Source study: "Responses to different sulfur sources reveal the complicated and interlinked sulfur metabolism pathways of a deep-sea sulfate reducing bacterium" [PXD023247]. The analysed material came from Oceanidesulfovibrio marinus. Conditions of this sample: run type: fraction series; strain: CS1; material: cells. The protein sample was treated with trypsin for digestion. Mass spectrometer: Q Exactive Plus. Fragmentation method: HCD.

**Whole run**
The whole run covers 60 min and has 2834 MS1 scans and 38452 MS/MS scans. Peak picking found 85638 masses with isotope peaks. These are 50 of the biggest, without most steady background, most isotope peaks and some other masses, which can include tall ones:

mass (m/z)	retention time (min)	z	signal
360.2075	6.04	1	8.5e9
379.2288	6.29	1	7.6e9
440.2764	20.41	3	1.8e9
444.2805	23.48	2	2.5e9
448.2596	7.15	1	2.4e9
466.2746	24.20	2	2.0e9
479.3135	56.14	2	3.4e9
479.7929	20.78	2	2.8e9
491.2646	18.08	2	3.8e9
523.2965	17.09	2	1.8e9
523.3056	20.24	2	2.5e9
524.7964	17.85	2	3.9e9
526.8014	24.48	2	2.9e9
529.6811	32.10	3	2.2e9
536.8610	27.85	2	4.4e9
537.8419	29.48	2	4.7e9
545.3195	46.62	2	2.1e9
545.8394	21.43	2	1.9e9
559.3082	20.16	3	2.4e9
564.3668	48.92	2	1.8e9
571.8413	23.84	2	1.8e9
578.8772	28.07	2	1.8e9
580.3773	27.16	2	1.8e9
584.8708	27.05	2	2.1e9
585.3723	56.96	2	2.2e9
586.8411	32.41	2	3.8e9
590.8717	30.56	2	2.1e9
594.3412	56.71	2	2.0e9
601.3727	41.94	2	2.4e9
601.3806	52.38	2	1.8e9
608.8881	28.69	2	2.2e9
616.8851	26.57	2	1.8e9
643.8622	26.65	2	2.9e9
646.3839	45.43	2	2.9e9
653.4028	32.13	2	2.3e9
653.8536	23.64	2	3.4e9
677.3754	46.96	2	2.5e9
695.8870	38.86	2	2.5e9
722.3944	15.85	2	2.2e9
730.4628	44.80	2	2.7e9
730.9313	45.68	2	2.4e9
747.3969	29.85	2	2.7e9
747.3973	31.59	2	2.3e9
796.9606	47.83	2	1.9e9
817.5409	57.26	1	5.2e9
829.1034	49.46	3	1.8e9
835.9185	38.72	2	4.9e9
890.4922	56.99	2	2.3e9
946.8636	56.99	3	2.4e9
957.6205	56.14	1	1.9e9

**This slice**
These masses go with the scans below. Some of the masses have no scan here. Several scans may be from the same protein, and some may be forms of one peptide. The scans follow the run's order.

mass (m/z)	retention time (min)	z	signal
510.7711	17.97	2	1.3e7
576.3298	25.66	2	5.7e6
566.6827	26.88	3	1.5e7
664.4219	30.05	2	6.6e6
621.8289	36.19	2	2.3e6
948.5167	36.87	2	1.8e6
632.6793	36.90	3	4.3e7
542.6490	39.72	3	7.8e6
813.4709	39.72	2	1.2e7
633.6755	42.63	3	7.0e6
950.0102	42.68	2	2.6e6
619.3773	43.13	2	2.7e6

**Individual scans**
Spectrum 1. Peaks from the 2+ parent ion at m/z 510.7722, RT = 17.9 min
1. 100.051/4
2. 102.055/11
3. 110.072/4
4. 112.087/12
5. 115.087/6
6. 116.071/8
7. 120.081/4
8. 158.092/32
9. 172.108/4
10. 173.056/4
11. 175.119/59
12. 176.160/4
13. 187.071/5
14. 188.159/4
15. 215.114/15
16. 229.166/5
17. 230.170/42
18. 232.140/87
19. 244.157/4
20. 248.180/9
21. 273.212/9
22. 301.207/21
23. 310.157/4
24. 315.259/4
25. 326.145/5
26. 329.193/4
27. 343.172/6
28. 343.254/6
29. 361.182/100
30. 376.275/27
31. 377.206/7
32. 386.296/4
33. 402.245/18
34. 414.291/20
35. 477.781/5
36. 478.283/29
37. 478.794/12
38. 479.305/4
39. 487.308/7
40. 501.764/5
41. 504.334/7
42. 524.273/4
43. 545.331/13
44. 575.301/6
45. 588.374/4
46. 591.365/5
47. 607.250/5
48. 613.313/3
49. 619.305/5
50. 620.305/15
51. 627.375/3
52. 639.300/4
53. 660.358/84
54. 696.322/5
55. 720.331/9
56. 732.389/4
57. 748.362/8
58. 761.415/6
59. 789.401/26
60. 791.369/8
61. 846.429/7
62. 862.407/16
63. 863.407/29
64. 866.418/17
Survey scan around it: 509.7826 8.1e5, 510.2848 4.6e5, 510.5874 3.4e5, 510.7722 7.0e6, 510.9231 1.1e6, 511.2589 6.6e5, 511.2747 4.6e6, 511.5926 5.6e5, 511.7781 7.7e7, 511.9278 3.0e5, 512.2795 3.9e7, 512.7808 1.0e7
Peak assignments: y1 at 175.119, y2 at 232.140, y3 at 361.182, y5 at 607.250, y6 at 720.331, b1 at 301.207, b2 at 414.291, b3 at 545.331, b4 at 660.358, b5 at 789.401, b6 at 846.429, y1-17 at 158.092, y2-17 at 215.114, y3-18 at 343.172, a1 at 273.212, a2 at 386.296, precursor-18^2+ at 501.764, internal EG at 187.071, immonium E at 102.055, immonium R-17 at 112.087, tag ion at 230.170
Match: (tmt)-ALMDEGR (99%)
From: FtsX-like permease family protein (E8L03_00580, A0ABX6NA86)

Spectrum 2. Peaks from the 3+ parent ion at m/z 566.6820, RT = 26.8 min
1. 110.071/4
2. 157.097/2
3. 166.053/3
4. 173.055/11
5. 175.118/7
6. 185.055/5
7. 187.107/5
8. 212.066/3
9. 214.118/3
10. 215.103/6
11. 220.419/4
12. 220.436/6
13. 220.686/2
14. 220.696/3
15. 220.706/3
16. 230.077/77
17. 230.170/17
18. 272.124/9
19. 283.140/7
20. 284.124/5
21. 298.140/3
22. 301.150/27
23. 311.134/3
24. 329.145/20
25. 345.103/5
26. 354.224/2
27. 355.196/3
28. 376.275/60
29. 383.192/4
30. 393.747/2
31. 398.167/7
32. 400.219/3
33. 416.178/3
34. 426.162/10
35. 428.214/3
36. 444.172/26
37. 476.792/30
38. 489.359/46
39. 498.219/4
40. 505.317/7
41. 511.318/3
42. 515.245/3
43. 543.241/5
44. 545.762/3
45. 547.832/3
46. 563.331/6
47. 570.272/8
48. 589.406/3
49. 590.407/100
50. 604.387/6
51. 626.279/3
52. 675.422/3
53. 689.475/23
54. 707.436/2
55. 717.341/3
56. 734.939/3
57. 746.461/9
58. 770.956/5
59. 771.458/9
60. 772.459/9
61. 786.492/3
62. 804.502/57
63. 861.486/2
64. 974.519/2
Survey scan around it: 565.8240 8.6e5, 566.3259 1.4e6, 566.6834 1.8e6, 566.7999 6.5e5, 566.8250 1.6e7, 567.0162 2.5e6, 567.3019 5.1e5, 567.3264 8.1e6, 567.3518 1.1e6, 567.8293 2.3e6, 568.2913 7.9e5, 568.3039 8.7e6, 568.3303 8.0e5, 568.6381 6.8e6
Peak assignments: y1 at 376.275, y2 at 505.317, y3 at 604.387, y4 at 675.422, y5 at 746.461, y6 at 861.486, b7^2+ at 476.792, b9^2+ at 547.832, b3-17 at 511.318, b5-17 at 707.436, b5-17^2+ at 354.224, tag ion at 230.170
Match: (tmt)-AARPVIDAAVEK(tmt) (99%)
From: isocitrate dehydrogenase (NADP(+)) (E8L03_10170, A0ABX6NFC1)

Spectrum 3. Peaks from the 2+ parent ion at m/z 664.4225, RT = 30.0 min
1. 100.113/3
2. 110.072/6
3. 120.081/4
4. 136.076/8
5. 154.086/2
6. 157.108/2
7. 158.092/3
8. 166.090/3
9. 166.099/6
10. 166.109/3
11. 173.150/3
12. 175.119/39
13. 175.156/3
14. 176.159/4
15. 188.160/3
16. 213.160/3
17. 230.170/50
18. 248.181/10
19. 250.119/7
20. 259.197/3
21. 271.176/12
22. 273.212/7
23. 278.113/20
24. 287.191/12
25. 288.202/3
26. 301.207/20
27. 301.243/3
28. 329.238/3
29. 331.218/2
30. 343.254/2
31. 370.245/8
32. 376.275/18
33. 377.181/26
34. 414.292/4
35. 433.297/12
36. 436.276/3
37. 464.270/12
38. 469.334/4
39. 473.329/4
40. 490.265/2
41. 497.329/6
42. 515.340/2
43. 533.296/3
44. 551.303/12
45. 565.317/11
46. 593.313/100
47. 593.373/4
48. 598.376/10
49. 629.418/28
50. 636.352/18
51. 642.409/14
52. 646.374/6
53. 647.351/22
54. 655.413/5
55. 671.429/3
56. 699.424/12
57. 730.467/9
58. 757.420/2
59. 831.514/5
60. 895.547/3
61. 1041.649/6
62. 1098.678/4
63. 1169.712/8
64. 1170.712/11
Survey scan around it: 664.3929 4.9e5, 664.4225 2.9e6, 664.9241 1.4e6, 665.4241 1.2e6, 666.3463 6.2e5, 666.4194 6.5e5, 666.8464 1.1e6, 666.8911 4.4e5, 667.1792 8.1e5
Peak assignments: y1 at 376.275, y2 at 433.297, y4 at 629.418, y5 at 730.467, y6 at 831.514, y8 at 1041.649, b1 at 287.191, b3 at 497.329, b4 at 598.376, b5 at 699.424, b7 at 895.547, y3-17 at 515.340, a1 at 259.197, a3 at 469.334, a5 at 671.429, precursor-18^2+ at 655.413, tag ion at 230.170
Match: (tmt)-GPLTTPVGK(tmt) (99%)
From: isocitrate dehydrogenase (NADP(+)) (E8L03_10170, A0ABX6NFC1)

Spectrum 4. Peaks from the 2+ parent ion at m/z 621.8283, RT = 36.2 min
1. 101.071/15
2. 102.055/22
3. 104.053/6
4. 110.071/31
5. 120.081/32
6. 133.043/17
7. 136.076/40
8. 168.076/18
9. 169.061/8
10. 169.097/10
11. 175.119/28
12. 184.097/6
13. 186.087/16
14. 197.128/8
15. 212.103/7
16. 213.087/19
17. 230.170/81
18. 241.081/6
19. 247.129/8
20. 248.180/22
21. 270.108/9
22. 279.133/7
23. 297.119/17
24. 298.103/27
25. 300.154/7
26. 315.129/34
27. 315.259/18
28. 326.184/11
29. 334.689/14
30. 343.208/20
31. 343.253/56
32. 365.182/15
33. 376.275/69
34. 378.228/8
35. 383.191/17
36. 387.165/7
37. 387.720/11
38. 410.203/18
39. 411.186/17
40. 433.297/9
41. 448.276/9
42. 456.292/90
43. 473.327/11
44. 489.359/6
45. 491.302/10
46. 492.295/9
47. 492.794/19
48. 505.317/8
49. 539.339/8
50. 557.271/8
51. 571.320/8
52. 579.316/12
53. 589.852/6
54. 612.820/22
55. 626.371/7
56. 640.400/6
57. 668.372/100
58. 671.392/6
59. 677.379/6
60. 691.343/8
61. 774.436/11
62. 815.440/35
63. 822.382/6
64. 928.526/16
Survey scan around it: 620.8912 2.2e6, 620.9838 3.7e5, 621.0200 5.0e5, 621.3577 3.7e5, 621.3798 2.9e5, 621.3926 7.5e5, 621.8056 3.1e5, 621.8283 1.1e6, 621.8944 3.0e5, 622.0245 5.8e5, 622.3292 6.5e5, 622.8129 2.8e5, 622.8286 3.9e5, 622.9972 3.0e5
Peak assignments: y1 at 175.119, y3 at 343.208, y4 at 456.292, y5 at 571.320, y6 at 668.372, y6^2+ at 334.689, y7 at 815.440, y8 at 928.526, b2 at 186.087, b3 at 315.129, y3-17 at 326.184, b2-18 at 168.076, b2-17 at 169.061, b3-18 at 297.119, b3-17 at 298.103, b4-18 at 410.203, b4-17 at 411.186, b5-18 at 557.271, a1 at 101.071, precursor-18^2+ at 612.820, internal PA at 169.097, internal PD at 213.087, internal GEL at 300.154, immonium E at 102.055, immonium F at 120.081
Match: QGELFPDLPAR (99%)
From: FtsX-like permease family protein (E8L03_00580, A0ABX6NA86)

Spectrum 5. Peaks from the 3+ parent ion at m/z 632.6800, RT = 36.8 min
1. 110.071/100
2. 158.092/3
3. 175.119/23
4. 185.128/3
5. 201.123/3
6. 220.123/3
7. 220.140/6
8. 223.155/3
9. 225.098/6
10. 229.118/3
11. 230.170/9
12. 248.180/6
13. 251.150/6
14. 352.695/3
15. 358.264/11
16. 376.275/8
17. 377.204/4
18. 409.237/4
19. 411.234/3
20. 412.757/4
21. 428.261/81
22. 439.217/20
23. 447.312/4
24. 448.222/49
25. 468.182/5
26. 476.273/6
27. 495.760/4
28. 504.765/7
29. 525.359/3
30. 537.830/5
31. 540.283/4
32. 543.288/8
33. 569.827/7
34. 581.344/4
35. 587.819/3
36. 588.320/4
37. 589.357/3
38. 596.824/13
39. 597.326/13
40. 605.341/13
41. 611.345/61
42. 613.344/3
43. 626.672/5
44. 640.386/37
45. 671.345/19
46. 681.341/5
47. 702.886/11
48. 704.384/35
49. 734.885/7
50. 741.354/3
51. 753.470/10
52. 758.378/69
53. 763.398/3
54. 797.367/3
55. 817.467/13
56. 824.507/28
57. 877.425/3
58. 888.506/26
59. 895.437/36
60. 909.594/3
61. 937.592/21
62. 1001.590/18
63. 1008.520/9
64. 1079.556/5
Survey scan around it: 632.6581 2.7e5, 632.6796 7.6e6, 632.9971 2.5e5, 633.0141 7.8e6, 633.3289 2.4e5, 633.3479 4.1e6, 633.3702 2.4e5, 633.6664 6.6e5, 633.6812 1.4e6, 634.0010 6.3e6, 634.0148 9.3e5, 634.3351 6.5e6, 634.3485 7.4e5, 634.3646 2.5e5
Peak assignments: y1 at 175.119, y4 at 428.261, y5 at 543.288, y6 at 671.345, y7 at 758.378, y8 at 895.437, y8^2+ at 448.222, y9 at 1008.520, y9^2+ at 504.765, y10 at 1079.556, y10^2+ at 540.283, y11^2+ at 596.824, b1 at 377.204, b2 at 476.273, b3 at 589.357, b4 at 704.384, b5 at 817.467, b6 at 888.506, b7 at 1001.590, b8^2+ at 569.827, b9^2+ at 613.344, b11^2+ at 734.885, b12^2+ at 763.398, y1-17 at 158.092, y4-17 at 411.234, y7-17 at 741.354, y8-18 at 877.425, y8-18^2+ at 439.217, y9-18^2+ at 495.760, y11-18^2+ at 587.819, b3-64 at 525.359, b4-64 at 640.386, b5-64 at 753.470, b6-64 at 824.507, b7-64 at 937.592, precursor-64^3+ at 611.345, precursor-18^3+ at 626.672, internal IA at 185.128, internal LD-28 at 201.123, internal LH-28 at 223.155, internal HS at 225.098, internal LD at 229.118, internal LH at 251.150, internal HSQD at 468.182, immonium H at 110.071, tag ion at 230.170, y11-18^2+ 13C at 588.320, y11^2+ 13C at 597.326
Match: (tmt)-M(ox)VLDIALHSQDGPVR (99%)
From: RrF2 family transcriptional regulator (DQK91_01770, A0A6P1ZN03)

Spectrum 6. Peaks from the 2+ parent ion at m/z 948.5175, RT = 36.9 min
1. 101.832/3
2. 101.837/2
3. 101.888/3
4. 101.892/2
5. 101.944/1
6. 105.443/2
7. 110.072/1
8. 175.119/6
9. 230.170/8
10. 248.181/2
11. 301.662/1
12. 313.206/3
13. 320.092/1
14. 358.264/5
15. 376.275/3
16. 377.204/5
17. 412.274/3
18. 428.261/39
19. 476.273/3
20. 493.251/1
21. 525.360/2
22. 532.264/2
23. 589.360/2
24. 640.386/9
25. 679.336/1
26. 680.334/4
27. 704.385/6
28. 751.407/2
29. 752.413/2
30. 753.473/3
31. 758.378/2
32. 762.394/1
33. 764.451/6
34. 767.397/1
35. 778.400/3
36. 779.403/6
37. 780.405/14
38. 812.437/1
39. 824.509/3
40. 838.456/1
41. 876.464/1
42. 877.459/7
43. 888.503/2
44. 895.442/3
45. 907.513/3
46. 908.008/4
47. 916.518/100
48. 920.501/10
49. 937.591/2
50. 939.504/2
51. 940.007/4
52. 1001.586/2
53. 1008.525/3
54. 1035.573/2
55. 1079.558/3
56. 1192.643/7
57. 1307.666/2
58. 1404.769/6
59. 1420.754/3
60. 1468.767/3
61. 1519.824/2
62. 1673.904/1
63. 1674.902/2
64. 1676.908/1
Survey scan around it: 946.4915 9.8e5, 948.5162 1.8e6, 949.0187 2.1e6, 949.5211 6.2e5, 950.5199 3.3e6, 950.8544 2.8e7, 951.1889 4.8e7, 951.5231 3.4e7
The same neutral mass as scan 5, in a different charge state and at about the same time. Recurring here: that scan's b6, b7, y1, y4, y7, y8, y9 and y10.
Peak assignments: y1 at 175.119, y4 at 428.261, y7 at 758.378, y8 at 895.442, y9 at 1008.525, y10 at 1079.558, y11 at 1192.643, y12 at 1307.666, y13 at 1420.754, y14 at 1519.824, b1 at 377.204, b2 at 476.273, b3 at 589.360, b4 at 704.385, b6 at 888.503, b7 at 1001.586, b11 at 1468.767, y14-18^2+ at 751.407, b2-64 at 412.274, b3-64 at 525.360, b4-64 at 640.386, b5-64 at 753.473, b6-64 at 824.509, b7-64 at 937.591, b11-64 at 1404.769, precursor-64^2+ at 916.518, precursor-18^2+ at 939.504, precursor-17^2+ at 940.007, immonium H at 110.072, tag ion at 230.170
Match: (tmt)-M(ox)VLDIALHSQDGPVR (99%)
From: RrF2 family transcriptional regulator (DQK91_01770, A0A6P1ZN03)

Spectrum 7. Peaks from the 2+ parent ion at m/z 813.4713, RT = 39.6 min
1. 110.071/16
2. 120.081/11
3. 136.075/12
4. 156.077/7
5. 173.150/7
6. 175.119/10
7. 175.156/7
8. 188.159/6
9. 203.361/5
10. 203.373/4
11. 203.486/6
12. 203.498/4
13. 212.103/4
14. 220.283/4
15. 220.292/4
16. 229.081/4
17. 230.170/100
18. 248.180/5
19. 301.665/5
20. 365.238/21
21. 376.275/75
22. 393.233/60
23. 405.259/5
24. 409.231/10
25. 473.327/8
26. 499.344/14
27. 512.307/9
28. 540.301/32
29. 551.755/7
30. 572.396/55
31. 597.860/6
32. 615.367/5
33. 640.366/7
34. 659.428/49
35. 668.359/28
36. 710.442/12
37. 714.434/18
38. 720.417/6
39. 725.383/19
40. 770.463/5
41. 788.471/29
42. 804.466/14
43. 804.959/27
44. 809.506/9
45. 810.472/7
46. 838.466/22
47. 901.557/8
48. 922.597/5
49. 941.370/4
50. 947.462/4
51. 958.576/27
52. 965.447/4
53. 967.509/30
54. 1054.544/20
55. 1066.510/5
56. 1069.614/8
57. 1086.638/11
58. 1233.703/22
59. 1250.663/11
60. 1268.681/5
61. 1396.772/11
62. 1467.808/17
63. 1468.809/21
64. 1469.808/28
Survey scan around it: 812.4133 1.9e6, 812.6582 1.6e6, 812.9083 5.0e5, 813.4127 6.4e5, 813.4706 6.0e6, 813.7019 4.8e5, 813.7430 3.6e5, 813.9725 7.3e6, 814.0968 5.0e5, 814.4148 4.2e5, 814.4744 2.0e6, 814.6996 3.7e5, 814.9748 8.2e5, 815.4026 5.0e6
Peak assignments: y1 at 376.275, y3 at 572.396, y4 at 659.428, y5 at 788.471, y6 at 901.557, y7 at 958.576, y8 at 1086.638, y9 at 1233.703, b1 at 393.233, b2 at 540.301, b3 at 668.359, b4 at 725.383, b5 at 838.466, b6 at 967.509, b7 at 1054.544, b9 at 1250.663, y5-18 at 770.463, y8-17 at 1069.614, a1 at 365.238, a2 at 512.307, a3 at 640.366, a5 at 810.472, precursor-18^2+ at 804.466, precursor-17^2+ at 804.959, immonium F at 120.081, immonium Y at 136.075, tag ion at 230.170
Match: (tmt)-YFQGIESPVK(tmt) (99%)
From: isocitrate dehydrogenase (NADP(+)) (E8L03_10170, A0ABX6NFC1)
Another precursor seems to contribute: (tmt)-VAVPNVIYC(cam)EC(cam)GEPTLPHR, charge 3, m/z 814.08; its peaks: y1 at 175.119, y3 at 409.231, b3 at 499.344, b5 at 710.442, y6 at 720.417, b6 at 809.506, b7 at 922.597, y9 at 1066.510

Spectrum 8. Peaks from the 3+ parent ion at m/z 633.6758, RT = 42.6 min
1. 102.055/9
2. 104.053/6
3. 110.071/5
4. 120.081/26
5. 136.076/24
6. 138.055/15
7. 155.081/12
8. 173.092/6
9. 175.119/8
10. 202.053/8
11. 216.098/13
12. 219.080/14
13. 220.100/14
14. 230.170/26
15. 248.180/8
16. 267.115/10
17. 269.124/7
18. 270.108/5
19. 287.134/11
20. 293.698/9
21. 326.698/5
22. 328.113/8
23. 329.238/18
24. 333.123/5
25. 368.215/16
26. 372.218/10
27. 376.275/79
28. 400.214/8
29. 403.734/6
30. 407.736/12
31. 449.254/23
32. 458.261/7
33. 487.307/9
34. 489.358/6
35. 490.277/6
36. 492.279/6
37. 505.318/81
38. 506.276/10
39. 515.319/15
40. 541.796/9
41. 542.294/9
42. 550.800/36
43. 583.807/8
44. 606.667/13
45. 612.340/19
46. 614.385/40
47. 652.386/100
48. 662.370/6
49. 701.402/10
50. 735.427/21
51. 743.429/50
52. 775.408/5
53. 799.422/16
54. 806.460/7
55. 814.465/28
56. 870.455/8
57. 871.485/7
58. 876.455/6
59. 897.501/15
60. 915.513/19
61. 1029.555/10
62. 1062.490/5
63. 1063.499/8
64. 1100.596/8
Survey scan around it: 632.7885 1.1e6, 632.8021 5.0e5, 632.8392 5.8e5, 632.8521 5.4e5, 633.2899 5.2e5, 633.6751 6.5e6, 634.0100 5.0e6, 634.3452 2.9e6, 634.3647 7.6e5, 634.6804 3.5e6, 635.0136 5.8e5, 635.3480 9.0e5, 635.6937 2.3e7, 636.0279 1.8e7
Peak assignments: y1 at 376.275, y2 at 505.318, y3 at 652.386, y3^2+ at 326.698, y4 at 799.422, y4^2+ at 400.214, y5 at 870.455, b1 at 329.238, b2 at 515.319, b3 at 614.385, b4 at 743.429, b5 at 814.465, b6 at 915.513, b7 at 1029.555, b8 at 1100.596, y2-18 at 487.307, y4-64 at 735.427, y4-64^2+ at 368.215, y5-64 at 806.460, b6-18 at 897.501, precursor-64^3+ at 612.340, internal AT-18 at 155.081, internal AT at 173.092, internal TN at 216.098, internal AM(ox) at 219.080, internal ATN-18 at 269.124, internal ATN at 287.134, internal NAM(ox) at 333.123, immonium E at 102.055, immonium M at 104.053, immonium F at 120.081, tag ion at 230.170
Match: (tmt)-VWVEATNAM(ox)FEK(tmt) (99%)
From: RrF2 family transcriptional regulator (DQK91_01770, A0A6P1ZN03)

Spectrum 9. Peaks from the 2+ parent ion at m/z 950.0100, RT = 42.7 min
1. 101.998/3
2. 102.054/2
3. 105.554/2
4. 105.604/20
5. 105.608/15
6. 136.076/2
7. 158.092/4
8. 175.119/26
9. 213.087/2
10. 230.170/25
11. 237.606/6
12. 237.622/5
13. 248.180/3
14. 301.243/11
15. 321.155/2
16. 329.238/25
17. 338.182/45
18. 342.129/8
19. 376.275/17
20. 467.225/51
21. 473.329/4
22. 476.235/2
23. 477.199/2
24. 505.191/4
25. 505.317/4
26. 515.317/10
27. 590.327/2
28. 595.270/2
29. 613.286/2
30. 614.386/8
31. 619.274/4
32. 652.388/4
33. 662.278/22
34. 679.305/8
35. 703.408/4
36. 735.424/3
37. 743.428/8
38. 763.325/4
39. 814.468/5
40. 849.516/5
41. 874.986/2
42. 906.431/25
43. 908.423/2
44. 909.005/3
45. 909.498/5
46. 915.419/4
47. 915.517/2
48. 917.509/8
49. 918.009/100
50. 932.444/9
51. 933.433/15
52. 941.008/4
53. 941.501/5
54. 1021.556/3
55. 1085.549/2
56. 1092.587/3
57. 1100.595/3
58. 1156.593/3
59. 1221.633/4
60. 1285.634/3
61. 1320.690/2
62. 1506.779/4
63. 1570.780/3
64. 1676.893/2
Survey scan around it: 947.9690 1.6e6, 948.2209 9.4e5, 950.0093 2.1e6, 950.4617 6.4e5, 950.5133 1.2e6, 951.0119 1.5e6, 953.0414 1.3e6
The same neutral mass as scan 8, at another charge and at about the same time. Shared peaks include scan 8's b3, b4, b5, b6, b8, y1, y2 and y3.
Peak assignments: y1 at 376.275, y2 at 505.317, y3 at 652.388, y7 at 1085.549, y8 at 1156.593, y9 at 1285.634, y11 at 1570.780, b1 at 329.238, b2 at 515.317, b3 at 614.386, b4 at 743.428, b5 at 814.468, b6 at 915.517, b8 at 1100.595, y4-64 at 735.424, y7-64 at 1021.556, y8-64 at 1092.587, y9-64 at 1221.633, y11-64 at 1506.779, a1 at 301.243, precursor-64^2+ at 918.009, precursor-18^2+ at 941.008, precursor-17^2+ at 941.501, immonium E at 102.054, tag ion at 230.170
Match: (tmt)-VWVEATNAM(ox)FEK(tmt) (99%)
From: RrF2 family transcriptional regulator (DQK91_01770, A0A6P1ZN03)

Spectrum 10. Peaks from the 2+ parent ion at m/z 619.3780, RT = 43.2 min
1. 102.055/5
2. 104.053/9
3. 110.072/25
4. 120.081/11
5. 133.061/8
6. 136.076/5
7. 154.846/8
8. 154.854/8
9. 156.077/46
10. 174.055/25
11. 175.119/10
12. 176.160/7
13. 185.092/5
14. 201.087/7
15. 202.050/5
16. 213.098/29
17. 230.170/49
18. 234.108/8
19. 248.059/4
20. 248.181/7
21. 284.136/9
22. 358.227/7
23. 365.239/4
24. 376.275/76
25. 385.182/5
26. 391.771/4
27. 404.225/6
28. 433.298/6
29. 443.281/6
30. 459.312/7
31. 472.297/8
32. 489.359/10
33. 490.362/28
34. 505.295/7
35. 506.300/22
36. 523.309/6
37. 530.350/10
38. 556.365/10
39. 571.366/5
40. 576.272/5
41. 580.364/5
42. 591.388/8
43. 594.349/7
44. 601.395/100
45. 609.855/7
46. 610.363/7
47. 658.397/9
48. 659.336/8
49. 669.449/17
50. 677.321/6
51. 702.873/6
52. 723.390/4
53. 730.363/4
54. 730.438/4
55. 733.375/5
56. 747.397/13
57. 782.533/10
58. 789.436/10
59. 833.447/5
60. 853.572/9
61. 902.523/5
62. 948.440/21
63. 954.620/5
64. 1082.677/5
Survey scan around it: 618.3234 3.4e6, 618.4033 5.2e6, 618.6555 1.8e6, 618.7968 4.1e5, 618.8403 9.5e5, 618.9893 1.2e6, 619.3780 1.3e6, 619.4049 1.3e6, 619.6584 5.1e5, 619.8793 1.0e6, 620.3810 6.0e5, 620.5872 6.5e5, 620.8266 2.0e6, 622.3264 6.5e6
Peak assignments: y1 at 156.077, y2 at 213.098, y3 at 284.136, y4 at 385.182, b2 at 443.281, b3 at 556.365, b4 at 669.449, b5 at 782.533, b6 at 853.572, b7 at 954.620, b9 at 1082.677, immonium H at 110.072, tag ion at 230.170
Match: (tmt)-NVLLLATAGH (99%)
From: FtsX-like permease family protein (E8L03_00580, A0ABX6NA86)

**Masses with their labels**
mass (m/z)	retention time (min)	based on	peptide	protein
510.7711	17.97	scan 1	(tmt)-ALMDEGR	FtsX-like permease family protein (A0ABX6NA86)
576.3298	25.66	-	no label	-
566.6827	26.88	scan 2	(tmt)-AARPVIDAAVEK(tmt)	isocitrate dehydrogenase (NADP(+)) (A0ABX6NFC1)
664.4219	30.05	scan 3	(tmt)-GPLTTPVGK(tmt)	isocitrate dehydrogenase (NADP(+)) (A0ABX6NFC1)
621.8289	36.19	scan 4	QGELFPDLPAR	FtsX-like permease family protein (A0ABX6NA86)
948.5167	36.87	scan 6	(tmt)-M(ox)VLDIALHSQDGPVR	RrF2 family transcriptional regulator (A0A6P1ZN03)
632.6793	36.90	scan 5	(tmt)-M(ox)VLDIALHSQDGPVR	RrF2 family transcriptional regulator (A0A6P1ZN03)
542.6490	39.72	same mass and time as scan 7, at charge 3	(tmt)-YFQGIESPVK(tmt)	isocitrate dehydrogenase (NADP(+)) (A0ABX6NFC1)
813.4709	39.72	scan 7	(tmt)-YFQGIESPVK(tmt)	isocitrate dehydrogenase (NADP(+)) (A0ABX6NFC1)
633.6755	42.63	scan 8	(tmt)-VWVEATNAM(ox)FEK(tmt)	RrF2 family transcriptional regulator (A0A6P1ZN03)
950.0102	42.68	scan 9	(tmt)-VWVEATNAM(ox)FEK(tmt)	RrF2 family transcriptional regulator (A0A6P1ZN03)
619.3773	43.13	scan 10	(tmt)-NVLLLATAGH	FtsX-like permease family protein (A0ABX6NA86)

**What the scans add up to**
- Scans 1, 4 and 10: 3 peptides of FtsX-like permease family protein (E8L03_00580, A0ABX6NA86). These scans cover residues 305-314, 641-651 and 861-867 of its 1636 residues.
- Scans 2, 3 and 7: 3 peptides of isocitrate dehydrogenase (NADP(+)) (E8L03_10170, A0ABX6NFC1). These scans cover residues 20-31, 75-83 and 107-116 of its 382 residues.
- Scans 5, 6, 8 and 9: 2 peptides of RrF2 family transcriptional regulator (DQK91_01770, A0A6P1ZN03). These scans cover residues 13-27 and 110-121 of its 148 residues.